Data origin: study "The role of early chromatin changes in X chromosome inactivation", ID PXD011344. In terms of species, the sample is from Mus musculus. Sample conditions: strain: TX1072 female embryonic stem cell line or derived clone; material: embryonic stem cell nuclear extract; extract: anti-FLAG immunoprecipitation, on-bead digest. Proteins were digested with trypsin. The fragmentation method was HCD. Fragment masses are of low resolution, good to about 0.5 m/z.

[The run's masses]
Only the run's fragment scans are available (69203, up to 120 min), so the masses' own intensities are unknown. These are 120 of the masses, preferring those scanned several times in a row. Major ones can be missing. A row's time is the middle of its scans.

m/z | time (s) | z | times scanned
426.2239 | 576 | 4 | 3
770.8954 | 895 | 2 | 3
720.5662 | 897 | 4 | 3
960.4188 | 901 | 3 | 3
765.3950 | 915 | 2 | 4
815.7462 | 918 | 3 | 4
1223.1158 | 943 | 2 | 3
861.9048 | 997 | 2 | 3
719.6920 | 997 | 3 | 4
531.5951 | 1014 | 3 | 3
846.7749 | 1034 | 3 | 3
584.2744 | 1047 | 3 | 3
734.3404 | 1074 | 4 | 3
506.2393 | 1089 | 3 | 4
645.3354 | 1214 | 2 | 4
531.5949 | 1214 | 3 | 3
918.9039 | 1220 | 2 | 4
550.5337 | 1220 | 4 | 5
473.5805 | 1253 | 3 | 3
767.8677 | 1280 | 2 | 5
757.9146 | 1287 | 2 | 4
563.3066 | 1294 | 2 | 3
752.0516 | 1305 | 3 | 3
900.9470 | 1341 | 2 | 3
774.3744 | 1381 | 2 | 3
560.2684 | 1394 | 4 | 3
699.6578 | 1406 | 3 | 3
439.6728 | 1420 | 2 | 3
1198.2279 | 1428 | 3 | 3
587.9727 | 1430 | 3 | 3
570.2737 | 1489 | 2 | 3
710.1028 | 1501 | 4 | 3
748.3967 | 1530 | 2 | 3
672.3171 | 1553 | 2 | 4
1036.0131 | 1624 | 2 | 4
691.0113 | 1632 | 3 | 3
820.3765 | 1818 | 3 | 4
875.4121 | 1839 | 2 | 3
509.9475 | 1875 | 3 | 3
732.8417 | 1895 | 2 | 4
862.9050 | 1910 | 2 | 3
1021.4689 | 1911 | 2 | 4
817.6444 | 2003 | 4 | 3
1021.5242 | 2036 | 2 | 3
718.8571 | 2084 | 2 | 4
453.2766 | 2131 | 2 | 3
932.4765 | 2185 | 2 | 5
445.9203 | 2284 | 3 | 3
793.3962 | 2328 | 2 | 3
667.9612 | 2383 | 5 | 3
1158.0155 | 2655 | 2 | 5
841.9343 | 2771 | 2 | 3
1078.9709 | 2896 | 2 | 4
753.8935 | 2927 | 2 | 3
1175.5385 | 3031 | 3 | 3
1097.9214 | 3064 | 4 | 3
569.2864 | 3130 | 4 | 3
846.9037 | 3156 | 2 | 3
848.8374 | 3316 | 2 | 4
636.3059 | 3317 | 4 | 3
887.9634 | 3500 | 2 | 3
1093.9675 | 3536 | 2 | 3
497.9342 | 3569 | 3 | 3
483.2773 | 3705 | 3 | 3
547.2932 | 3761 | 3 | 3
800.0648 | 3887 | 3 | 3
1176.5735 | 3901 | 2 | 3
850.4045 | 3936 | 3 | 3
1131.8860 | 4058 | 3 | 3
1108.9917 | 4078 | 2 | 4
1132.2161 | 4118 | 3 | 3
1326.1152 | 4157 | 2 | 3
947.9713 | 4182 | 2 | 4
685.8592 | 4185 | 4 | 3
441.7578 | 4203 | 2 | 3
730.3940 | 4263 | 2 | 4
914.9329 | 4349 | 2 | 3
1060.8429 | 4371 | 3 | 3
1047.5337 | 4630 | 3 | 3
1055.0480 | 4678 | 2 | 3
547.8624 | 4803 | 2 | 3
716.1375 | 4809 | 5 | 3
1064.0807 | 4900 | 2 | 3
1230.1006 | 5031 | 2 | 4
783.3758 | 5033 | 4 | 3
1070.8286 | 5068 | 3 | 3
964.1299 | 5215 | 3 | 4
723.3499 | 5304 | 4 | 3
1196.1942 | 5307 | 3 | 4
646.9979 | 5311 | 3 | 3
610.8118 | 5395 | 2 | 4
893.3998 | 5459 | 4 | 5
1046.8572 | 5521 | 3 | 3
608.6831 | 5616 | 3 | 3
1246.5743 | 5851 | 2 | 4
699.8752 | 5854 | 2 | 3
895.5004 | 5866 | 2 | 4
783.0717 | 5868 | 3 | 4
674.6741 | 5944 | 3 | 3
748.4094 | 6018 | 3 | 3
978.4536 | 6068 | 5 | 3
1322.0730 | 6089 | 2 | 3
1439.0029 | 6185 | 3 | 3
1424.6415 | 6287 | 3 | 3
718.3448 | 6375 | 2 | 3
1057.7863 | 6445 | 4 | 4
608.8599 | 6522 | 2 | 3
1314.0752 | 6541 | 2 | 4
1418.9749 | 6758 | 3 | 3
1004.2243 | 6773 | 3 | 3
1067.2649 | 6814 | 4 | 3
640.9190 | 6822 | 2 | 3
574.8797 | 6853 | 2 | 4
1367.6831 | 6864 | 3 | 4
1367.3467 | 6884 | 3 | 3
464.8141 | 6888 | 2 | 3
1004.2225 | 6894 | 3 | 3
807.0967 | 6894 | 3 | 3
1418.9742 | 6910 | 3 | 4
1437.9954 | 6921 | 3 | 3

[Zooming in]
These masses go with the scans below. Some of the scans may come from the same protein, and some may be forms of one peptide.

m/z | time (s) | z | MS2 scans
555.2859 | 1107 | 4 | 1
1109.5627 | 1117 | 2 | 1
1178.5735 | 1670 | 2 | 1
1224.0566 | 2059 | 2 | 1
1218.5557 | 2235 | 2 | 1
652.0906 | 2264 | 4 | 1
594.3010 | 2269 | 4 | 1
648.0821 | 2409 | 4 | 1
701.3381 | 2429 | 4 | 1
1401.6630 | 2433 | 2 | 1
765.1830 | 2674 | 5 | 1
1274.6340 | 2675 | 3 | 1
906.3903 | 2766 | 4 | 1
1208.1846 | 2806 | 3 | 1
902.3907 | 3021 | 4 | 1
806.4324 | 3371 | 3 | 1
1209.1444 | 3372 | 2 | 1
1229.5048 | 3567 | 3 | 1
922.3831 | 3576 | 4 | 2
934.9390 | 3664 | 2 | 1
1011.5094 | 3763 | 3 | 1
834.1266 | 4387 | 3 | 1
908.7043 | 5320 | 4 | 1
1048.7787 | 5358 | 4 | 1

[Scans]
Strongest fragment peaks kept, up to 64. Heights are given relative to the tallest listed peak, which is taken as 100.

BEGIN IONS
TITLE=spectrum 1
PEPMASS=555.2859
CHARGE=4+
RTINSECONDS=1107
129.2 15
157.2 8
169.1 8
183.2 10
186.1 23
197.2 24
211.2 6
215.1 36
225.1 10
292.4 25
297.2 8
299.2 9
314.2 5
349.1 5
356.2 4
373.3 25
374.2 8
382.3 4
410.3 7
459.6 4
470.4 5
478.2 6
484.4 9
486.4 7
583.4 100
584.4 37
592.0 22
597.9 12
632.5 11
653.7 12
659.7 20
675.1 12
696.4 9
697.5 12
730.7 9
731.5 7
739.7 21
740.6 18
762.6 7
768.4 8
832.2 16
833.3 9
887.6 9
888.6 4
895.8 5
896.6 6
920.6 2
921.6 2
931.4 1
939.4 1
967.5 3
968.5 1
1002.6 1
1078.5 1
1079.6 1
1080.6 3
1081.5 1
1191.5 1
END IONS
Best match: EIGQQGQENADKSHIPLPTR
Est. probability: 99%
Ions assigned: 583.4 -> y5 | 584.4 -> y5 13C | 215.1 -> a2 | 373.3 -> y3 | 292.4 -> y5^2 | 739.7 -> y13^2 | 659.7 -> y18^3 | 832.2 -> y15^2 | 675.1 -> y12^2 | 597.9 -> y16^3 | 225.1 -> b2-H2O | 730.7 -> y13-H2O^2 | 696.4 -> y6 | 157.2 -> y1-H2O | 374.2 -> y3 13C | 486.4 -> y4 | 410.3 -> b4-H2O | 349.1 -> y6^2 | 356.2 -> y3-NH3 | 967.5 -> b9-NH3 | 920.6 -> y8 | 921.6 -> y8 13C | 968.5 -> b9-NH3 13C

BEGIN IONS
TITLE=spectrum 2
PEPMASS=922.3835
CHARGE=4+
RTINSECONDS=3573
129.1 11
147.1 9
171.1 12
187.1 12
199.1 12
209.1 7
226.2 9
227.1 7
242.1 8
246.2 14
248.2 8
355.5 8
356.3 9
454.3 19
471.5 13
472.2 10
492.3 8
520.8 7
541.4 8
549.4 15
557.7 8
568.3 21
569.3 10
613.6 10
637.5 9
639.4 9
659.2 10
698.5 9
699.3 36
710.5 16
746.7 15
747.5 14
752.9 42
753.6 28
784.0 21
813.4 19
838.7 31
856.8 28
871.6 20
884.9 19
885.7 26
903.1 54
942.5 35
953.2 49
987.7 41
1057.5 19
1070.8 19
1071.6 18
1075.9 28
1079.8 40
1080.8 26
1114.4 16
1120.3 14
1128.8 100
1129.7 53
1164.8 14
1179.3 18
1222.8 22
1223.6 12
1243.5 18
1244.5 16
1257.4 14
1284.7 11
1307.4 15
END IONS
Best match: HANMNMNEDGESTPSS[+79.9663]PSEEHTATDNIAFMITK
Est. probability: 75%
Other contenders: HANMNMNEDGESTPS[+79.9663]SPSEEHTATDNIAFMITK (confidence 5%); HANMNMNEDGESTPSSPSEEHTAT[+79.9663]DNIAFMITK (confidence 5%); something unlisted (confidence 15%)
Localization is not certain.
Ions assigned for the first candidate: 1128.8 -> y20^2 | 953.2 -> y17^2 | 752.9 -> y20^3 | 987.7 -> y18-H3PO4^2 | 1079.8 -> y20-H3PO4^2 or y19^2 | 699.3 -> b6 | 942.5 -> b8 | 1222.8 -> y22^2 | 568.3 -> b5 | 1057.5 -> b9 | 813.4 -> b7 | 454.3 -> b4 | 1243.5 -> b11 | 1179.3 -> y21^2 | 710.5 -> y6 | 1114.4 -> b10 | 1244.5 -> b11 13C | 129.1 -> y1-H2O | 569.3 -> b5 13C | 639.4 -> y5 | 147.1 -> y1 | 557.7 -> b10^2 | 492.3 -> y4 | 248.2 -> y2 | 209.1 -> b2

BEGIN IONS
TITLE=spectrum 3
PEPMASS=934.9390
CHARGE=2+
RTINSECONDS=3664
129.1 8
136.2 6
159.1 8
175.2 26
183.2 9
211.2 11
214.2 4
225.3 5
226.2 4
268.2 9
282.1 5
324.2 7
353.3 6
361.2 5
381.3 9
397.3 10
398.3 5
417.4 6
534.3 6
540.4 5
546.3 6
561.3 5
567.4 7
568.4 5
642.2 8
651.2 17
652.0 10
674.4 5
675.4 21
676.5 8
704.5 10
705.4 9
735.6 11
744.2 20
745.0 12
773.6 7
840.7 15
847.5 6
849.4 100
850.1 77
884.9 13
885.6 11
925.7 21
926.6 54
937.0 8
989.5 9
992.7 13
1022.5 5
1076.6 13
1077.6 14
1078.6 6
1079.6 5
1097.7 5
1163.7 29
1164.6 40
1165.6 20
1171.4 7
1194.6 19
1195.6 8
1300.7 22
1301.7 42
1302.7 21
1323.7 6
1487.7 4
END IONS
Best match: RLSTIFEECDEELER
Est. probability: 90%
Ions assigned: 175.2 -> y1 | 675.4 -> y5 | 1194.6 -> b10 | 676.5 -> y5 13C | 1195.6 -> b10 13C | 129.1 -> a1 | 567.4 -> y9-H2O^2 | 773.6 -> y6-NH3 | 847.5 -> b7 | 417.4 -> y3 | 1323.7 -> b11 | 546.3 -> y4 | 1022.5 -> y8 | 540.4 -> b9^2

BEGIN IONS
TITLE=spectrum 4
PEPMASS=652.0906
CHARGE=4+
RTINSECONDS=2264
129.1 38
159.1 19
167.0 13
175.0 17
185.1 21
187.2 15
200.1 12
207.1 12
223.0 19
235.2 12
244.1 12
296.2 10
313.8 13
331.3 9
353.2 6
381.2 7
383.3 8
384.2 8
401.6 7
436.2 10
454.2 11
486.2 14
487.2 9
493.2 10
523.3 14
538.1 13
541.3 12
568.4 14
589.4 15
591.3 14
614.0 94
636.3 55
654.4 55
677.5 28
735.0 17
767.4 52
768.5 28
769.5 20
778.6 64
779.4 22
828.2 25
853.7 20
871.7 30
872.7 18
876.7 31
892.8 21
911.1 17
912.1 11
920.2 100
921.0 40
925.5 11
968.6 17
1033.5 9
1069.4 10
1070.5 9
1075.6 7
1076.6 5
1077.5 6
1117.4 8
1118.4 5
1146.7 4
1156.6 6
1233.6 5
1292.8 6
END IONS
Best match: SAHSASLIPSVSN[+0.9840]GSLKFQSPPHAGK
Est. probability: 98%
Ions assigned: 920.2 -> y18^2 | 614.0 -> y18^3 | 778.6 -> y15^2 | 654.4 -> b7 | 636.3 -> b7-H2O | 767.4 -> b8 | 129.1 -> y1-H2O | 871.7 -> y17^2 | 768.5 -> b8 13C | 677.5 -> y13^2 | 828.2 -> y16^2 | 159.1 -> b2 | 735.0 -> y14^2 | 968.6 -> y9 | 911.1 -> y18-H2O^2 | 187.2 -> y2-NH3 | 589.4 -> y6-NH3 | 523.3 -> b6-H2O | 541.3 -> b6 | 454.2 -> b5 | 296.2 -> b3 | 436.2 -> b5-H2O | 1033.5 -> y20^2 or b11-NH3 | 383.3 -> b4 | 1146.7 -> y23-H2O^2

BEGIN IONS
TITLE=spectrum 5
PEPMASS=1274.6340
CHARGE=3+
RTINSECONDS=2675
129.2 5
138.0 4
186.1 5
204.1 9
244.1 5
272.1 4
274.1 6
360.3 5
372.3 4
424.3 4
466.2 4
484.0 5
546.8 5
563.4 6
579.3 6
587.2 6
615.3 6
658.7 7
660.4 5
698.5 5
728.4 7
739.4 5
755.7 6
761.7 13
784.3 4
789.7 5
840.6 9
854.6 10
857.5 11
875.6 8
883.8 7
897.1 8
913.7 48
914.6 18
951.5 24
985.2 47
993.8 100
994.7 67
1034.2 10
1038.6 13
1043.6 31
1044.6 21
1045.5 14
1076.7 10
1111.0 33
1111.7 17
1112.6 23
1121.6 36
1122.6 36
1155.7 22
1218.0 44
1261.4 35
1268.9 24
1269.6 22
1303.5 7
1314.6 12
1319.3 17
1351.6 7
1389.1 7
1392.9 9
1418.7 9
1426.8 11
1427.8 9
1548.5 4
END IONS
Best match: GDAAGDKLELSEDSPNSEQELDKIGGKSPPPPPPPPR
Est. probability: 99%
Ions assigned: 1218.0 -> y23^2 | 1261.4 -> y24^2 | 951.5 -> y9 | 1268.9 -> precursor-H2O^3 | 1112.6 -> y21^2 or y31^3 | 1038.6 -> y10 | 761.7 -> y15^2 | 1426.8 -> y27^2 | 857.5 -> b9 | 854.6 -> y8 | 1392.9 -> b27^2 | 875.6 -> y17^2 | 728.4 -> b8 | 587.2 -> a7 | 563.4 -> y5 | 615.3 -> b7 | 739.4 -> y7-H2O | 660.4 -> y6 | 244.1 -> b3 | 466.2 -> y4 | 372.3 -> b5 | 272.1 -> y2

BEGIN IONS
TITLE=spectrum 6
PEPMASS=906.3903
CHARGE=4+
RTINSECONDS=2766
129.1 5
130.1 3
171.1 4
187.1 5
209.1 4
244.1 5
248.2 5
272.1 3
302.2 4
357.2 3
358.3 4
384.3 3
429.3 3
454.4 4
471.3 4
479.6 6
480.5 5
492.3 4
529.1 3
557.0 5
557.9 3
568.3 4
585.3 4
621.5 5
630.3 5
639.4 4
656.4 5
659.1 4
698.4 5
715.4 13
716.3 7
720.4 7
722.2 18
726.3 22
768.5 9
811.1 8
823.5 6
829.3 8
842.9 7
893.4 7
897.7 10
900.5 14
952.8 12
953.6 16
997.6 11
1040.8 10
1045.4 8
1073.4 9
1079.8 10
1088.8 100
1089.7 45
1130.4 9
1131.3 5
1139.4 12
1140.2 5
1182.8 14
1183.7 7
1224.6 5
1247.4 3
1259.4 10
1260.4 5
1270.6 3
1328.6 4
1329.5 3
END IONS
Best match: HANMNM[+15.9949]NEDGESTPSSPSEEHTATDNIAFMITK
Est. probability: 80%
Other contenders: HANM[+15.9949]NMNEDGESTPSSPSEEHTATDNIAFMITK (confidence 20%)
Localization is not certain.
Ions assigned for the first candidate: 1088.8 -> y20^2 | 726.3 -> y20^3 | 1182.8 -> y22^2 | 715.4 -> b6 | 952.8 -> y17^2 | 1139.4 -> y21^2 | 1079.8 -> y20-H2O^2 | 1259.4 -> b11 | 1130.4 -> b10 | 1073.4 -> b9 | 1045.4 -> a9 | 829.3 -> b7 | 716.3 -> b6 13C | 823.5 -> y7 | 129.1 -> y1-H2O | 1131.3 -> b10 13C | 1224.6 -> y11 | 248.2 -> y2 | 1260.4 -> b11 13C | 568.3 -> b5 | 492.3 -> y4 | 639.4 -> y5 | 209.1 -> b2 | 358.3 -> b6^2

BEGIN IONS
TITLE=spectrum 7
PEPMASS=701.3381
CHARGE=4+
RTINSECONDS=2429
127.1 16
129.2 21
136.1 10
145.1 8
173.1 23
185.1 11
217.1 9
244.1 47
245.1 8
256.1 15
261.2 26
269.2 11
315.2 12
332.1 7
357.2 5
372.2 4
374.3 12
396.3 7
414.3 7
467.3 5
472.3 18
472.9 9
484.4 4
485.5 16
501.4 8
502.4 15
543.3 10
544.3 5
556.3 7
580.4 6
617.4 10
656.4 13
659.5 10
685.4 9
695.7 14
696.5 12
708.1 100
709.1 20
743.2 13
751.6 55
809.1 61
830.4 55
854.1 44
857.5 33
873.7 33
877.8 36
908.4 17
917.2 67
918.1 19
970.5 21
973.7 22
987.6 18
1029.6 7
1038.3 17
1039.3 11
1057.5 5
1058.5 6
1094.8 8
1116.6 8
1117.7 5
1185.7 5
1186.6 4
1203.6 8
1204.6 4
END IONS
Compared with scan 5, this peptide measures about 1019.56 Da lighter. Shared peaks include scan 5's b3, b5 and b9. Moved by the same mass, divided by the ion's charge: scan 5's y23^2 to 708.1 (y13^2 here), y24^2 to 751.6 (y14^2 here), y27^2 to 917.2 (y17^2 here).
Best match: GDAAGDKLELSEDSPNSEQELDKIGGK
Est. probability: 99%
Ions assigned: 708.1 -> y13^2 | 917.2 -> y17^2 | 809.1 -> y15^2 | 751.6 -> y14^2 | 830.4 -> y23^3 | 244.1 -> b3 | 854.1 -> y24^3 | 877.8 -> y25^3 | 857.5 -> b9 | 873.7 -> y16^2 | 261.2 -> y3 | 173.1 -> b2 | 973.7 -> y18^2 | 970.5 -> b10 | 129.2 -> y1-H2O | 987.6 -> y9 | 472.3 -> y13^3 | 1038.3 -> y19^2 | 502.4 -> y5 | 315.2 -> b4 | 374.3 -> y4 | 617.4 -> y6 | 659.5 -> y12^2 | 1203.6 -> y11 | 145.1 -> a2 | 1116.6 -> y10 | 501.4 -> y14^3 | 1094.8 -> y20^2 | 1057.5 -> b11 | 1117.7 -> y10 13C | 1185.7 -> y11-H2O | 357.2 -> y4-NH3 | 484.4 -> y5-H2O | 1204.6 -> y11 13C | 372.2 -> b5

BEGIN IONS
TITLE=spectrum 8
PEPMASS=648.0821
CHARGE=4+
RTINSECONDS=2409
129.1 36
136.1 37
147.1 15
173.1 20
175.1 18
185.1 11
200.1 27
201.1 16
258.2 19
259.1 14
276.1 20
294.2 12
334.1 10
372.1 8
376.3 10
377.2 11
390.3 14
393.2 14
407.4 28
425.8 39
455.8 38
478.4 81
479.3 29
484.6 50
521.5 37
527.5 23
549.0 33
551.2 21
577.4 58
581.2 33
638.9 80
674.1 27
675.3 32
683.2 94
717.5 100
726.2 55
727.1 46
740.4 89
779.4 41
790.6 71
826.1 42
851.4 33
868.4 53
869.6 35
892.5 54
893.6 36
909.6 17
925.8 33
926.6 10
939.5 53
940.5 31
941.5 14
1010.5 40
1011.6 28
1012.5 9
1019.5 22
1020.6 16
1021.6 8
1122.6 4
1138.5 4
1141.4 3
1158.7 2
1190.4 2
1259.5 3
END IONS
Best match: RHVTDGLLKGTDASQAAQYVAMEK
Est. probability: 99%
Ions assigned: 717.5 -> b14-H2O^2 | 683.2 -> b13^2 | 740.4 -> y6 | 478.4 -> y4 | 790.6 -> b15^2 | 577.4 -> y5 | 726.2 -> b14^2 | 892.5 -> b8 | 868.4 -> y7 | 939.5 -> y8 | 484.6 -> b14^3 | 826.1 -> b16^2 | 779.4 -> b7 | 1010.5 -> y9 | 455.8 -> b13^3 | 136.1 -> immonium Y | 893.6 -> b8 13C | 129.1 -> y1-H2O or a1 | 869.6 -> y7 13C | 925.8 -> b18^2 | 940.5 -> y8 13C | 479.3 -> y4 13C | 407.4 -> y3 | 1011.6 -> y9 13C | 674.1 -> b13-H2O^2 | 527.5 -> b15^3 | 551.2 -> b16^3 | 276.1 -> y2 | 258.2 -> y2-H2O | 147.1 -> y1 | 393.2 -> b3 | 390.3 -> b7^2 | 294.2 -> b2 | 376.3 -> b3-NH3 | 1138.5 -> y10

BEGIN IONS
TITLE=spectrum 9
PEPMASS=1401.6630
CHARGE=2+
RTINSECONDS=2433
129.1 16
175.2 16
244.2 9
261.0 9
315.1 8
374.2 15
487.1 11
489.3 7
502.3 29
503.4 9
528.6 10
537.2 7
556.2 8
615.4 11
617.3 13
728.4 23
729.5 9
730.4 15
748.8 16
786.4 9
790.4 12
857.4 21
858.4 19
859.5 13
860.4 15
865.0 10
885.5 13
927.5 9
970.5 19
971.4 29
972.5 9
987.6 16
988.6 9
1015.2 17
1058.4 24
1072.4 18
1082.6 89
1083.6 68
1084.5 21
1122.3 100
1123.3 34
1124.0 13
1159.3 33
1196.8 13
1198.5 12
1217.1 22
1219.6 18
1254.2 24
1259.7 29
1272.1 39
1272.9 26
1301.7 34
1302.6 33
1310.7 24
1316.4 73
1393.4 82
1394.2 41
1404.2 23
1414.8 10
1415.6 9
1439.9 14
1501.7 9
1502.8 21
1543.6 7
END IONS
The same neutral mass as scan 7, at another charge and at about the same time. The peaks in common include that scan's b4, b9, b10, y3, y4, y5, y6 and y9.
Best match: GDAAGDKLELSEDSPNSEQELDKIGGK
Est. probability: 99%
Ions assigned: 1272.1 -> b24^2 | 1301.7 -> b13 | 1302.6 -> b13 13C | 502.3 -> y5 | 728.4 -> b8 | 857.4 -> b9 | 970.5 -> b10 | 987.6 -> y9 | 129.1 -> y1-H2O | 730.4 -> y7 | 374.2 -> y4 | 617.3 -> y6 | 859.5 -> y8 | 487.1 -> b6 | 615.4 -> b7 | 1414.8 -> y13 | 1501.7 -> y14 | 729.5 -> b8 13C | 244.2 -> b3 | 988.6 -> y9 13C | 503.4 -> y5 13C | 261.0 -> y3 | 315.1 -> b4

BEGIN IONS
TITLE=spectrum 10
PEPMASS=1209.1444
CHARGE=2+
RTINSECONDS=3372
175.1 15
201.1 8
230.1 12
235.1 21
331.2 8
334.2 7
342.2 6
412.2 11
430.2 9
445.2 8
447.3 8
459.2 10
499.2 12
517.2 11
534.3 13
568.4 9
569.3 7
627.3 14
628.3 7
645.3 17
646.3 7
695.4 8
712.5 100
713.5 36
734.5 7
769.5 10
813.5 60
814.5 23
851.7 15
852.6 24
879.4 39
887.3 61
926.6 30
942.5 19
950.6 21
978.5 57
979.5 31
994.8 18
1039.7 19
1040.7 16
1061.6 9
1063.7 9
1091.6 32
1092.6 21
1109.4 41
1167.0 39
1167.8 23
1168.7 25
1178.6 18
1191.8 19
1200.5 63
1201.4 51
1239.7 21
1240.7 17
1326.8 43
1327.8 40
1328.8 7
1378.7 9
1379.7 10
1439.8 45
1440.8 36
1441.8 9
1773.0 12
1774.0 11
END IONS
Best match: AETQSQPHVLSAELLTPGVQGVR
Est. probability: 99%
Ions assigned: 712.5 -> y7 | 1200.5 -> precursor-H2O^2 | 887.3 -> y17^2 | 813.5 -> y8 | 978.5 -> b9 | 1439.8 -> y14 | 1326.8 -> y13 | 1109.4 -> y21^2 | 1327.8 -> y13 13C | 879.4 -> b8 | 1440.8 -> y14 13C | 713.5 -> y7 13C | 1091.6 -> b10 | 979.5 -> b9 13C | 926.6 -> y9 | 1168.7 -> y11 | 814.5 -> y8 13C | 950.6 -> a9 | 1239.7 -> y12 | 1092.6 -> b10 13C | 1039.7 -> y10 | 1178.6 -> b11 | 994.8 -> y19^2 | 645.3 -> b6 | 1240.7 -> y12 13C | 1040.7 -> y10 13C | 175.1 -> y1 | 627.3 -> b6-H2O | 1773.0 -> y17 | 499.2 -> b5-H2O | 1774.0 -> y17 13C | 517.2 -> b5 | 412.2 -> b4-H2O | 459.2 -> y4 | 430.2 -> b4 | 1378.7 -> b13 | 331.2 -> y3 | 201.1 -> b2 | 695.4 -> y7-NH3 | 646.3 -> b6 13C

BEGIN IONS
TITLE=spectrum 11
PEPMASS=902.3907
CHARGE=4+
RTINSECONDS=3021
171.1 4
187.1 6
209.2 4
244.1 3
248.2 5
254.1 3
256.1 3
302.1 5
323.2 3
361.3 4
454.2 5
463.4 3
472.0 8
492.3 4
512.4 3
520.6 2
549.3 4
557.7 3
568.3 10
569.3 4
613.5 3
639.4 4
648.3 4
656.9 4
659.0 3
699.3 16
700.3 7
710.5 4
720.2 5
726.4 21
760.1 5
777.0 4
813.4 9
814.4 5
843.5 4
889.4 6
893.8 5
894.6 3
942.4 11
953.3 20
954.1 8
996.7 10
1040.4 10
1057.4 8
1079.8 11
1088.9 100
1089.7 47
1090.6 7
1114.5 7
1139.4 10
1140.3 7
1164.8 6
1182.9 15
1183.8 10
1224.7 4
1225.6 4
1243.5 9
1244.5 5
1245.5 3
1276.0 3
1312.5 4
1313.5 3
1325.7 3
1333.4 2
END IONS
Best match: HANMNMNEDGESTPSSPSEEHTATDNIAFMITK
Est. probability: 99%
Ions assigned: 1088.9 -> y20^2 | 726.4 -> y20^3 | 953.3 -> y17^2 | 699.3 -> b6 | 1182.9 -> y22^2 | 1079.8 -> y20-H2O^2 | 942.4 -> b8 | 568.3 -> b5 | 1139.4 -> y21^2 | 996.7 -> y18^2 | 1040.4 -> b9-NH3 or y19^2 | 1243.5 -> b11 | 813.4 -> b7 | 472.0 -> b8^2 | 1057.4 -> b9 | 1114.5 -> b10 | 700.3 -> b6 13C | 454.2 -> b4 | 248.2 -> y2 | 1244.5 -> b11 13C | 814.4 -> b7 13C | 710.5 -> y6 | 639.4 -> y5 | 1224.7 -> y11 | 361.3 -> y3 | 1312.5 -> b12-H2O | 492.3 -> y4 | 569.3 -> b5 13C | 209.2 -> b2 | 1325.7 -> y12 | 323.2 -> b3 | 1333.4 -> y25^2

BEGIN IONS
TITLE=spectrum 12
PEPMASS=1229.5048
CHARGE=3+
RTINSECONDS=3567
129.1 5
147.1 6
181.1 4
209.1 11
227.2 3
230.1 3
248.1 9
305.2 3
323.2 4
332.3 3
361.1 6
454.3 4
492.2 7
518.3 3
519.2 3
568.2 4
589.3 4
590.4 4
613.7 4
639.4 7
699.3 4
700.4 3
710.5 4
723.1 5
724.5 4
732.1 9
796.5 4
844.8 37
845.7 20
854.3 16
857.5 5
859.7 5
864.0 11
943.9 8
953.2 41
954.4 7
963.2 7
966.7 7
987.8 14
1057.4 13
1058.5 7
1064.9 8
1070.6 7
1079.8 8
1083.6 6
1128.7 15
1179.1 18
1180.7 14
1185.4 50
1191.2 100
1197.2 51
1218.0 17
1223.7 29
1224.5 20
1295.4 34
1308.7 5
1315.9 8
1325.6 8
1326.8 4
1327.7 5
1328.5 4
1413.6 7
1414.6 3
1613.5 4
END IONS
Compared with scan 11, the neutral mass is about 79.96 Da heavier. Shared peaks include scan 11's b9, y2, y3, y4, y5, y6, y12 and y17^2. Shifted by that mass, divided by the ion's charge: scan 11's y20^2 to 1128.7, y21^2 to 1179.1.
Best match: HANMNMNEDGESTPSS[+79.9663]PSEEHTATDNIAFMITK
Est. probability: 80%
Other contenders: HANMNMNEDGESTPS[+79.9663]SPSEEHTATDNIAFMITK (confidence 10%)
Localization is not certain.
Ions assigned for the first candidate: 1197.2 -> precursor-H3PO4^3 | 953.2 -> y17^2 | 844.8 -> y24-H3PO4^3 | 1179.1 -> y21^2 | 1128.7 -> y20^2 | 987.8 -> y18-H3PO4^2 or b27-NH3^3 | 1057.4 -> b9 | 209.1 -> b2 | 732.1 -> y13^2 | 248.1 -> y2 | 1315.9 -> y24^2 | 943.9 -> y17-H2O^2 | 1079.8 -> y19^2 or y20-H3PO4^2 | 1325.6 -> y12 | 1058.5 -> b9 13C | 1413.6 -> b13-H2O | 639.4 -> y5 | 492.2 -> y4 | 361.1 -> y3 | 147.1 -> y1 | 129.1 -> y1-H2O | 1308.7 -> y12-NH3 | 568.2 -> b5 | 699.3 -> b6 | 323.2 -> b3 | 710.5 -> y6 | 454.3 -> b4 | 305.2 -> b3-H2O | 1414.6 -> b13-H2O 13C | 230.1 -> y2-H2O

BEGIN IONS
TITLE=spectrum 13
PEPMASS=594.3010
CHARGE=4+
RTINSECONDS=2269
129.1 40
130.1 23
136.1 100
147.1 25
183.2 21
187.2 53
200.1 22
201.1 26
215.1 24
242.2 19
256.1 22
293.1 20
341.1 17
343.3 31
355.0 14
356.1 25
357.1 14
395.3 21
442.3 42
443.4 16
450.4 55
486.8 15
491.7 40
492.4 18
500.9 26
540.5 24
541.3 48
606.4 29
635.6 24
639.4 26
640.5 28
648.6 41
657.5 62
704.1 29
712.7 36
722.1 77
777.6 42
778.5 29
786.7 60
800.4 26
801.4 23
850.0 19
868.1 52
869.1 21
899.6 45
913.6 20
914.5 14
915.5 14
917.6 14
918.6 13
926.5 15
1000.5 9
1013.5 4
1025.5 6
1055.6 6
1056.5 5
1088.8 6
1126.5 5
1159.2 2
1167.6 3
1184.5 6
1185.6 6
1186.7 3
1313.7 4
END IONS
Best match: TLQVVVYEEEEEDGTLKQHK
Est. probability: 99%
Ions assigned: 136.1 -> immonium Y | 722.1 -> y12^2 | 657.5 -> y11^2 | 786.7 -> y13^2 | 187.2 -> a2 | 868.1 -> y14^2 | 541.3 -> b5 | 442.3 -> b4 | 129.1 -> y1-H2O | 343.3 -> b3 | 640.5 -> b6 | 147.1 -> y1 | 540.5 -> y4 | 215.1 -> b2 | 395.3 -> y3-NH3 | 443.4 -> b4 13C | 926.5 -> y8 | 915.5 -> b8-NH3 | 917.6 -> y15^2 | 1055.6 -> y9 | 1184.5 -> y10 | 1056.5 -> y9 13C | 1313.7 -> y11 | 1167.6 -> y10-NH3

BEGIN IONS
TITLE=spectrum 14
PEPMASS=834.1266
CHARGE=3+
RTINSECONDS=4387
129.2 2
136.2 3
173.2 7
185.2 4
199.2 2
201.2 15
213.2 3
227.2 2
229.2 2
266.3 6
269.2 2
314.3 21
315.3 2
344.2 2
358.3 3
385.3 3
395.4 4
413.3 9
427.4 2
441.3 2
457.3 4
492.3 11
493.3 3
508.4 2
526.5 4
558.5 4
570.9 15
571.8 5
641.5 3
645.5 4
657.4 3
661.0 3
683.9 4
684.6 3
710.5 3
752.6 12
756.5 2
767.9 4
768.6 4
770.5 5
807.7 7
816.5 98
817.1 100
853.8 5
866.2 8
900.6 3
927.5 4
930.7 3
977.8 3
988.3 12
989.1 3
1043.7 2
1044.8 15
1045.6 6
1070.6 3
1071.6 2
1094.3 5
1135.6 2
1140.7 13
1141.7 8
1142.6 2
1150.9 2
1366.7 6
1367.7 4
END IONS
Best match: SLLVLDEVPPAPEPPTSISPASRK
Est. probability: 99%
Ions assigned: 816.5 -> y16^2 | 314.3 -> b3 | 570.9 -> y11^2 | 1044.8 -> y20^2 | 201.2 -> b2 | 1140.7 -> y11 | 752.6 -> b7-H2O | 988.3 -> y19^2 | 413.3 -> b4 | 866.2 -> y17^2 | 173.2 -> a2 | 1366.7 -> y13 | 1094.3 -> y21^2 | 770.5 -> b7 | 395.4 -> b4-H2O | 767.9 -> y15^2 | 683.9 -> y13^2 | 1367.7 -> y13 13C | 526.5 -> b5 | 558.5 -> y5 | 645.5 -> y6 | 930.7 -> y18^2 | 385.3 -> a4 | 641.5 -> b6 | 1150.9 -> y22^2 | 1043.7 -> y10 | 129.2 -> y1-H2O | 508.4 -> b5-H2O

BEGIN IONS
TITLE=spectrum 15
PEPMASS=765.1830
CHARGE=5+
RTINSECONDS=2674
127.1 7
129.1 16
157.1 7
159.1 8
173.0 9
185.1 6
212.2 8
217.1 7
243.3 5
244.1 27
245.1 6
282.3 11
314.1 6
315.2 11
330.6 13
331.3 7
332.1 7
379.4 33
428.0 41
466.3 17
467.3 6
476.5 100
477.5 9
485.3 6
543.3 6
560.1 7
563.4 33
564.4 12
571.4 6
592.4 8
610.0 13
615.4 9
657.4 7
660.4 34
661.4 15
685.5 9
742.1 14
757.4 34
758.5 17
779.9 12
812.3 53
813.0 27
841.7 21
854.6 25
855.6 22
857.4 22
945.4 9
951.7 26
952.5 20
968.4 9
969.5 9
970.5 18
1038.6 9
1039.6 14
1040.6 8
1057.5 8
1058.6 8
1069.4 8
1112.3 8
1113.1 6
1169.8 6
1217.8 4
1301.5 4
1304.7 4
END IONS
Same neutral mass as scan 5, in a different charge state and at about the same time. The peaks in common include scan 5's b7, b9, y4, y5, y6, y8, y10 and y23^2.
Best match: GDAAGDKLELSEDSPNSEQELDKIGGKSPPPPPPPPR
Est. probability: 99%
Ions assigned: 476.5 -> y9^2 | 812.3 -> y23^3 | 428.0 -> y8^2 | 660.4 -> y6 | 757.4 -> y7 | 379.4 -> y7^2 | 563.4 -> y5 | 244.1 -> b3 | 951.7 -> y9 or y27^3 | 854.6 -> y8 | 857.4 -> b9 | 970.5 -> b10 | 466.3 -> y4 | 758.5 -> y7 13C | 661.4 -> y6 13C | 742.1 -> y21^3 | 1039.6 -> b11-H2O | 564.4 -> y5 13C | 779.9 -> y22^3 | 315.2 -> b4 | 282.3 -> y5^2 | 173.0 -> b2 | 615.4 -> b7 | 1038.6 -> y10 | 1112.3 -> y21^2 | 1057.5 -> b11 | 157.1 -> y1-H2O | 185.1 -> y3^2 | 467.3 -> y4 13C | 1217.8 -> y23^2 | 1301.5 -> b13

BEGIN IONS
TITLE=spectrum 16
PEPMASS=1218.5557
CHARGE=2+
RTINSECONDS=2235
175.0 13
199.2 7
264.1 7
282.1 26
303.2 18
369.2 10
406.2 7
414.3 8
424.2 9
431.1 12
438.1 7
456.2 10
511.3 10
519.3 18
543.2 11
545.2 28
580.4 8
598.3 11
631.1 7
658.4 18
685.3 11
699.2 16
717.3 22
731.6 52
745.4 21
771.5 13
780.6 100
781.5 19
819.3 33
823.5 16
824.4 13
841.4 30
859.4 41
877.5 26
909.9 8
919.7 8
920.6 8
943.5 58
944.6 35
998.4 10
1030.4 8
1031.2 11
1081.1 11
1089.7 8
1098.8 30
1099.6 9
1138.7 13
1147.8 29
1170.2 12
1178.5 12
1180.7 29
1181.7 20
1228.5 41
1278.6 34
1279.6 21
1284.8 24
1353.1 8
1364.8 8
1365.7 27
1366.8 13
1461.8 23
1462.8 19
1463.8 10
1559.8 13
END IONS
Best match: AAPTTSSSSSPPSPAS[+79.9663]PTSLNQGAR
Est. probability: 80%
Other contenders: AAPTTSSSSSPPS[+79.9663]PASPTSLNQGAR (confidence 15%)
Localization is not certain.
Ions assigned for the first candidate: 780.6 -> y15^2 | 943.5 -> y9 | 731.6 -> y15-H3PO4^2 | 859.4 -> b10-H2O | 944.6 -> y9 13C | 1278.6 -> y12 | 1098.8 -> y23-H3PO4^2 or y22^2 | 1147.8 -> y23^2 | 1180.7 -> y12-H3PO4 | 545.2 -> y5 | 1365.7 -> y13 | 877.5 -> b10 | 1461.8 -> y15-H3PO4 | 745.4 -> y7 | 1279.6 -> y12 13C | 303.2 -> y3 | 658.4 -> y6 | 1138.7 -> y23-H2O^2 | 771.5 -> y15-H2O^2 | 175.0 -> y1 | 1559.8 -> y15 | 1366.8 -> y13 13C | 431.1 -> y4 | 685.3 -> b8-H2O | 598.3 -> b7-H2O | 511.3 -> b6-H2O | 424.2 -> b5-H2O | 1364.8 -> y14-H3PO4 | 631.1 -> y12-H2O^2

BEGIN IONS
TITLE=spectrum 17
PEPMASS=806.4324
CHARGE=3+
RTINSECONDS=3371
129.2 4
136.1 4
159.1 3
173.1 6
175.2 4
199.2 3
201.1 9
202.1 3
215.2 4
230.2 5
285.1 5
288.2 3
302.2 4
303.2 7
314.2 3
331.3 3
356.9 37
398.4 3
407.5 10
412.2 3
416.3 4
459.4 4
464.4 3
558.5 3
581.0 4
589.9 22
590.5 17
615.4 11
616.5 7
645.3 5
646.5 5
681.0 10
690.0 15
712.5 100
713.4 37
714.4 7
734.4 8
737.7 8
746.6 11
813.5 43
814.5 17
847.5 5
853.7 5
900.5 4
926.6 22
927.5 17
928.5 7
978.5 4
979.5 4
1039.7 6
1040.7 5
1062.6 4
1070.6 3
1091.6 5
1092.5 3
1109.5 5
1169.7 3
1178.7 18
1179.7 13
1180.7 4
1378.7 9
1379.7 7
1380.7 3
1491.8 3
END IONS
Same neutral mass as scan 10, in a different charge state and at about the same time. Shared peaks include scan 10's b13, y1, y3, y4, y7, y8, y9 and y10.
Best match: AETQSQPHVLSAELLTPGVQGVR
Est. probability: 99%
Ions assigned: 712.5 -> y7 | 813.5 -> y8 | 713.4 -> y7 13C | 356.9 -> y7^2 | 589.9 -> b11^2 | 926.6 -> y9 | 1178.7 -> b11 | 814.5 -> y8 13C | 690.0 -> b13^2 | 1179.7 -> b11 13C | 746.6 -> b14^2 | 615.4 -> y6 | 407.5 -> y8^2 | 681.0 -> b13-H2O^2 | 201.1 -> b2 | 1378.7 -> b13 | 737.7 -> b14-H2O^2 | 1379.7 -> b13 13C | 173.1 -> a2 | 1039.7 -> y10 | 230.2 -> y4^2 | 853.7 -> b16^2 | 645.3 -> b6 | 1091.6 -> b10 | 1040.7 -> y10 13C | 978.5 -> b9 | 459.4 -> y4 | 302.2 -> b3 | 175.2 -> y1 | 314.2 -> y3-NH3 | 1092.5 -> b10 13C | 412.2 -> b4-H2O | 558.5 -> y5 | 331.3 -> y3 | 1491.8 -> b14

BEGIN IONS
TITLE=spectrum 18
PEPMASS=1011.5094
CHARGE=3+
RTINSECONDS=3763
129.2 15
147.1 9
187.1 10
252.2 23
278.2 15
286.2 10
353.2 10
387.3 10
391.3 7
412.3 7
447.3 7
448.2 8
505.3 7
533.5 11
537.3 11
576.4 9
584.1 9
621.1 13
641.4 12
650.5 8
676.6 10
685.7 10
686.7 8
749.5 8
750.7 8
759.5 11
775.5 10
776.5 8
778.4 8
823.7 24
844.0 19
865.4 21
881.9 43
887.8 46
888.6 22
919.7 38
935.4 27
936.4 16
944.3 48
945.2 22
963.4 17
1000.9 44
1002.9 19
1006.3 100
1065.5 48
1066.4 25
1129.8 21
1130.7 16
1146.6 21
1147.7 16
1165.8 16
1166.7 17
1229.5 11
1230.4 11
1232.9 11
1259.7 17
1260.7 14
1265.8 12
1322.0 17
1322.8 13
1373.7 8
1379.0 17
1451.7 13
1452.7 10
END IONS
Best match: RQNLEHYNGKEFEKLLEEAQANIMK
Est. probability: 99%
Ions assigned: 944.3 -> b15^2 | 1065.5 -> b17^2 | 887.8 -> b14^2 | 1000.9 -> b16^2 | 881.9 -> b22^3 | 823.7 -> b13^2 or y14-H2O^2 | 1146.6 -> y10 | 1129.8 -> b18^2 | 1259.7 -> y11 | 1322.0 -> b22^2 | 1147.7 -> y10 13C | 129.2 -> a1 or y1-H2O | 278.2 -> y2 | 1260.7 -> y11 13C | 621.1 -> b10^2 | 641.4 -> b5 | 1229.5 -> b20^2 | 775.5 -> y7 | 576.4 -> y5 | 147.1 -> y1 | 778.4 -> b6 | 505.3 -> y4 | 391.3 -> y3

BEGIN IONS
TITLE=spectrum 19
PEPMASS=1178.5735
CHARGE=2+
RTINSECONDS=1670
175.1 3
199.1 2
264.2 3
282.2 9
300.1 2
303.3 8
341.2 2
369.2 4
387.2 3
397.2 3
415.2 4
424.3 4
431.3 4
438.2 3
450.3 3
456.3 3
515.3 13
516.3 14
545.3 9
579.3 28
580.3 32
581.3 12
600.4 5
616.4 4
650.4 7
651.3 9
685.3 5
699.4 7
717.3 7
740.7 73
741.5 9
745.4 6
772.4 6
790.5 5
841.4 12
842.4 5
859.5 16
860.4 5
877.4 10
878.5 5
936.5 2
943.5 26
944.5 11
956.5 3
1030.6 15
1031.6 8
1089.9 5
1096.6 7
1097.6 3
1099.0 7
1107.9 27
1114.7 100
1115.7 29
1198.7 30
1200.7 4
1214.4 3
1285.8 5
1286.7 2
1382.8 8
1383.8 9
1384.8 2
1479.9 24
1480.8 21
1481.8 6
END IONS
Best match: AAPTTSSSSSPPSPASPTSLNQGAR
Est. probability: 99%
Ions assigned: 740.7 -> y15^2 | 1198.7 -> y12 | 1107.9 -> y23^2 | 943.5 -> y9 | 1479.9 -> y15 | 1480.8 -> y15 13C | 859.5 -> b10-H2O | 1030.6 -> y10 | 944.5 -> y9 13C | 877.4 -> b10 | 545.3 -> y5 | 1383.8 -> y14 13C | 1382.8 -> y14 | 303.3 -> y3 | 1031.6 -> y10 13C | 745.4 -> y7 | 772.4 -> b9-H2O | 790.5 -> b9 | 685.3 -> b8-H2O | 878.5 -> b10 13C | 1285.8 -> y13 | 616.4 -> b7 | 424.3 -> b5-H2O | 431.3 -> y4 | 175.1 -> y1 | 956.5 -> b11-H2O | 1286.7 -> y13 13C | 341.2 -> b4

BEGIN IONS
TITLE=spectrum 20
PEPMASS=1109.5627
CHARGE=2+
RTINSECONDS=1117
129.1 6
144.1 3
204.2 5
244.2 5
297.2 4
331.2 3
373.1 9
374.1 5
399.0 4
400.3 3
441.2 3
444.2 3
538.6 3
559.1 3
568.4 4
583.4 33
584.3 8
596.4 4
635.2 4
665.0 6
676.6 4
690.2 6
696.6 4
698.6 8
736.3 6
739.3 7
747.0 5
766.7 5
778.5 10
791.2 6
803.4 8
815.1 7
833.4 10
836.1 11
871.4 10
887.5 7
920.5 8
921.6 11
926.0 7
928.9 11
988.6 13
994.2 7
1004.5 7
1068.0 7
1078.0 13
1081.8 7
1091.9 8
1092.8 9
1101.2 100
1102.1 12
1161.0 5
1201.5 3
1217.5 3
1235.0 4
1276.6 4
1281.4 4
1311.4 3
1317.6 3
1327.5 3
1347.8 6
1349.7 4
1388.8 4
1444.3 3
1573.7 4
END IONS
The same neutral mass as scan 1, in a different charge state and at about the same time. Recurring here: that scan's y3, y5, y6, y8 and y13^2.
Best match: EIGQQGQENADKSHIPLPTR
Est. probability: 90%
Ions assigned: 583.4 -> y5 | 988.6 -> y18^2 | 833.4 -> y7 | 373.1 -> y3 | 803.4 -> y14^2 | 584.3 -> y5 13C | 920.5 -> y8 | 739.3 -> y13^2 | 696.6 -> y6 | 596.4 -> b6-NH3 | 1281.4 -> b12-NH3 | 1217.5 -> y11-NH3

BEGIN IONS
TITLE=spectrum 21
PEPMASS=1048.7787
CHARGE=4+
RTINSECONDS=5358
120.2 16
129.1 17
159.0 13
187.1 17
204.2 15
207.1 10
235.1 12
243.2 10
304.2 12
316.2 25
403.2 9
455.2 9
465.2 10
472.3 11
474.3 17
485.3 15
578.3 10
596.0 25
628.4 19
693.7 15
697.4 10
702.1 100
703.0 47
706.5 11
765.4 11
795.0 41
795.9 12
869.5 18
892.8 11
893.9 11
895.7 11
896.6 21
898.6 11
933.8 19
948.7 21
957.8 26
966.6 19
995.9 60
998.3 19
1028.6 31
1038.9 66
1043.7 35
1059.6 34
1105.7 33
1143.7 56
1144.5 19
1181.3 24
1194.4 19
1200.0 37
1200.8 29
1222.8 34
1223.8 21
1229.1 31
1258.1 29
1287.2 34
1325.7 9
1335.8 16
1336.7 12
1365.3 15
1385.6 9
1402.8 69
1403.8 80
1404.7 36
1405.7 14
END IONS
Best match: VSFSSSGLNSLEGEINKGPNVSGLQ[+0.9840]CAIPDLENQKLNFGK
Est. probability: 30%
Other contenders: VSFSSSGLNSLEGEINKGPNVSGLQCAIPDLENQKLNFGK picked at isotope +1 (confidence 20%); VSFSSSGLNSLEGEIN[+0.9840]KGPNVSGLQCAIPDLENQKLNFGK (confidence 20%); VSFSSSGLNSLEGEINKGPN[+0.9840]VSGLQCAIPDLENQKLNFGK (confidence 5%); something unlisted (confidence 25%)
Ions assigned for the first candidate: 702.1 -> y12^2 | 1402.8 -> y12 | 1038.9 -> y29^3 or y19^2 | 995.9 -> y28^3 | 1143.7 -> y32^3 | 1287.2 -> y37^3 | 1105.7 -> y31^3 | 1229.1 -> y35^3 | 1258.1 -> y36^3 | 596.0 -> y10^2 | 316.2 -> b3-H2O | 1181.3 -> y33^3 | 948.7 -> y8 | 933.8 -> y26^3 | 966.6 -> b10 or y17^2 | 187.1 -> b2 | 129.1 -> y1-H2O | 120.2 -> immonium F | 1365.3 -> y39^3 | 204.2 -> y2 | 159.0 -> a2 | 706.5 -> y6 | 765.4 -> b8 | 578.3 -> y5 | 465.2 -> y4 | 403.2 -> b4-H2O | 1385.6 -> y12-NH3

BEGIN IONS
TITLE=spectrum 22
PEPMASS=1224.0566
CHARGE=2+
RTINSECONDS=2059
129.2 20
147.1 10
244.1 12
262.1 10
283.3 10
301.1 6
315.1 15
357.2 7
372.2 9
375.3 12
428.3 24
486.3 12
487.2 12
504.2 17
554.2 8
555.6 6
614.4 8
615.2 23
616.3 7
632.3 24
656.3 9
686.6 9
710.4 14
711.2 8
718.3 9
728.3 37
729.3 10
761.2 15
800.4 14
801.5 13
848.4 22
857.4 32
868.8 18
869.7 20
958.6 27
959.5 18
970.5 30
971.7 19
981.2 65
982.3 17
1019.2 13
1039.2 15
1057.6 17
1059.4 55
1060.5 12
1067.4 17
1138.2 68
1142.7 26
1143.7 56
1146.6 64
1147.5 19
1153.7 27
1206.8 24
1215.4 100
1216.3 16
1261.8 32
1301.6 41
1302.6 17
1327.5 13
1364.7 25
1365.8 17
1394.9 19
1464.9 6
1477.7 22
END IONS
Against scan 9, this peptide measures about 355.21 Da lighter. Shared peaks include that scan's b4, b7, b8, b9, b10 and b13. Shifted by that mass: scan 9's y5 to 147.1 (y1 here), y6 to 262.1 (y2 here), y7 to 375.3 (y3 here), y8 to 504.2 (y4 here), y9 to 632.3 (y5 here).
Best match: GDAAGDKLELSEDSPNSEQELDK
Est. probability: 99%
Ions assigned: 1215.4 -> precursor-H2O^2 | 1138.2 -> y21^2 | 981.2 -> y17^2 | 1146.6 -> y10 | 1059.4 -> y9 | 1301.6 -> b13 | 728.3 -> b8 | 857.4 -> b9 | 970.5 -> b10 | 632.3 -> y5 | 615.2 -> b7 | 848.4 -> y7 | 1477.7 -> y13 | 129.2 -> y1-H2O | 1147.5 -> y10 13C | 1302.6 -> b13 13C | 504.2 -> y4 | 1057.6 -> b11 | 315.1 -> b4 | 761.2 -> y6 | 800.4 -> b16^2 | 710.4 -> b8-H2O | 1060.5 -> y9 13C | 486.3 -> y4-H2O | 375.3 -> y3 | 244.1 -> b3 or y2-H2O | 729.3 -> b8 13C | 262.1 -> y2 | 147.1 -> y1 | 372.2 -> b5 | 616.3 -> b7 13C | 357.2 -> y3-H2O

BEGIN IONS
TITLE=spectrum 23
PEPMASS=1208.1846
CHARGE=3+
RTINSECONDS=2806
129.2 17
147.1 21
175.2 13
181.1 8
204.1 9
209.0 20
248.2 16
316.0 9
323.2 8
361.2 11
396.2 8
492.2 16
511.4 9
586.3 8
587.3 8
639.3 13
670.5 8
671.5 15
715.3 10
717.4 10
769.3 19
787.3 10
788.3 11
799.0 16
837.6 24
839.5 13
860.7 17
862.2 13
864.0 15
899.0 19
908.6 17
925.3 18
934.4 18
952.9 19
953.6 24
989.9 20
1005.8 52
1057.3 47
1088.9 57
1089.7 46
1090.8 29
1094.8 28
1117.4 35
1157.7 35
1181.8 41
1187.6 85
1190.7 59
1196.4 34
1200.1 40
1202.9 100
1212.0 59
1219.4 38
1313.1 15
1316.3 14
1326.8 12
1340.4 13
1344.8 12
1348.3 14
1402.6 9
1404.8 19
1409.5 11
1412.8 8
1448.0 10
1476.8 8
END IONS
Against scan 11, the neutral mass is about 16.00 Da heavier. The peaks in common include that scan's b2, b3, y2, y3, y4, y5, y17^2 and y20^2. Moved by the same mass: that scan's b6 to 715.3.
Best match: HANMNM[+15.9949]NEDGESTPSSPSEEHTATDNIAFMITK
Est. probability: 50%
Other contenders: HANM[+15.9949]NMNEDGESTPSSPSEEHTATDNIAFMITK (confidence 35%); something unlisted (confidence 15%)
Localization is not certain.
Ions assigned for the first candidate: 1088.9 -> y20^2 | 1057.3 -> y29^3 | 1200.1 -> b22^2 | 147.1 -> y1 | 209.0 -> b2 | 952.9 -> y17^2 | 934.4 -> b26^3 | 129.2 -> y1-H2O | 908.6 -> b17^2 | 492.2 -> y4 | 248.2 -> y2 | 639.3 -> y5 | 361.2 -> y3 | 715.3 -> b6 | 323.2 -> b3

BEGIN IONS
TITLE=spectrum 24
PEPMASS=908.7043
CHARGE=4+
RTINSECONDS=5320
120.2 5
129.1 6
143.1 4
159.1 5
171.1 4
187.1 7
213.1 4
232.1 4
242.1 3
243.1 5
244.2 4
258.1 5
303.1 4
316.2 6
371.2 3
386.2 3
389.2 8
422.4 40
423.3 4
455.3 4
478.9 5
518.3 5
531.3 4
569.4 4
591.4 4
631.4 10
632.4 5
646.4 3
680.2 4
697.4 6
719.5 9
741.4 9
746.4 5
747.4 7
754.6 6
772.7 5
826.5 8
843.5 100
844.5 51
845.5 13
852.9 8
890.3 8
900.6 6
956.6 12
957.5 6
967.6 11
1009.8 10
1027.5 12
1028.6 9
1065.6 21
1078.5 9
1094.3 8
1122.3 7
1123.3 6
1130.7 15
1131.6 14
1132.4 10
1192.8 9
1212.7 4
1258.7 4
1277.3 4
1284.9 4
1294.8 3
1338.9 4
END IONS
Best match: VSFSSSGLNSLEGEINKGPNVSGLQCAIPDLENQK
Est. probability: 90%
Ions assigned: 843.5 -> y7 | 844.5 -> y7 13C | 422.4 -> y7^2 | 1065.6 -> y31-H2O^3 or y31-NH3^3 | 1130.7 -> y10 | 956.6 -> y8 | 1027.5 -> y9 | 1009.8 -> b20^2 | 631.4 -> y5 | 1028.6 -> y9 13C | 389.2 -> y3 | 826.5 -> y7-NH3 | 187.1 -> b2 | 129.1 -> y1-H2O | 957.5 -> y8 13C | 746.4 -> y6 | 159.1 -> a2 | 120.2 -> immonium F | 258.1 -> y2-NH3 | 632.4 -> y5 13C | 478.9 -> y8^2 | 518.3 -> y4 | 1338.9 -> b27^2 | 1258.7 -> y11 | 1212.7 -> y23^2 | 1277.3 -> y24^2 | 371.2 -> y3-H2O

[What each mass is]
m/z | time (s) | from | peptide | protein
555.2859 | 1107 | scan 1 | EIGQQGQENADKSHIPLPTR | Skt
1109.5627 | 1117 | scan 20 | EIGQQGQENADKSHIPLPTR | Skt
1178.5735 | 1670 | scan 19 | AAPTTSSSSSPPSPASPTSLNQGAR | Skt
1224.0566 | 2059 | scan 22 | GDAAGDKLELSEDSPNSEQELDK | Skt
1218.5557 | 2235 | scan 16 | AAPTTSSSSSPPSPAS[+79.9663]PTSLNQGAR (site uncertain) | Skt
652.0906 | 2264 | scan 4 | SAHSASLIPSVSN[+0.9840]GSLKFQSPPHAGK | Skt
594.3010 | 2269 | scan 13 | TLQVVVYEEEEEDGTLKQHK | Skt
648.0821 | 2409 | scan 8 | RHVTDGLLKGTDASQAAQYVAMEK | Skt
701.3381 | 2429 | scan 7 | GDAAGDKLELSEDSPNSEQELDKIGGK | Skt
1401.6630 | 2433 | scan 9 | GDAAGDKLELSEDSPNSEQELDKIGGK | Skt
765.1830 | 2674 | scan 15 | GDAAGDKLELSEDSPNSEQELDKIGGKSPPPPPPPPR | Skt
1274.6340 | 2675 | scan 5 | GDAAGDKLELSEDSPNSEQELDKIGGKSPPPPPPPPR | Skt
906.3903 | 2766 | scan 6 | HANMNM[+15.9949]NEDGESTPSSPSEEHTATDNIAFMITK (site uncertain) | Skt
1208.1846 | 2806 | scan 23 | HANMNM[+15.9949]NEDGESTPSSPSEEHTATDNIAFMITK (site uncertain) | Skt
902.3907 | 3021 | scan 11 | HANMNMNEDGESTPSSPSEEHTATDNIAFMITK | Skt
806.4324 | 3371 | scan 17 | AETQSQPHVLSAELLTPGVQGVR | Skt
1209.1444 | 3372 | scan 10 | AETQSQPHVLSAELLTPGVQGVR | Skt
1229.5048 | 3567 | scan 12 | HANMNMNEDGESTPSS[+79.9663]PSEEHTATDNIAFMITK (site uncertain) | Skt
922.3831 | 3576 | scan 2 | HANMNMNEDGESTPSS[+79.9663]PSEEHTATDNIAFMITK (site uncertain) | Skt
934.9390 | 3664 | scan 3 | RLSTIFEECDEELER | Skt
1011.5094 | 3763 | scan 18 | RQNLEHYNGKEFEKLLEEAQANIMK | Skt
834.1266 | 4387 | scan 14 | SLLVLDEVPPAPEPPTSISPASRK | Skt
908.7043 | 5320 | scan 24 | VSFSSSGLNSLEGEINKGPNVSGLQCAIPDLENQK | Skt
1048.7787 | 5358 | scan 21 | VSFSSSGLNSLEGEINKGPNVSGLQ[+0.9840]CAIPDLENQKLNFGK (only a guess) | Skt, if the peptide is right

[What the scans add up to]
- Scans 1, 2, 3, 4, 5, 6, 7, 8, 9, 10, 11, 12, 13, 14, 15, 16, 17, 18, 19, 20, 22, 23 and 24: 14 peptides of Sickle tail protein (Skt, A2AQ25). These scans cover residues 819-842, 981-1005, 1022-1058, 1268-1302, 1310-1329, 1362-1394, 1464-1478, 1520-1542, 1601-1620, 1716-1739, 1849-1874 and 1890-1914 of its 1946 residues. Scan 21 may belong here too.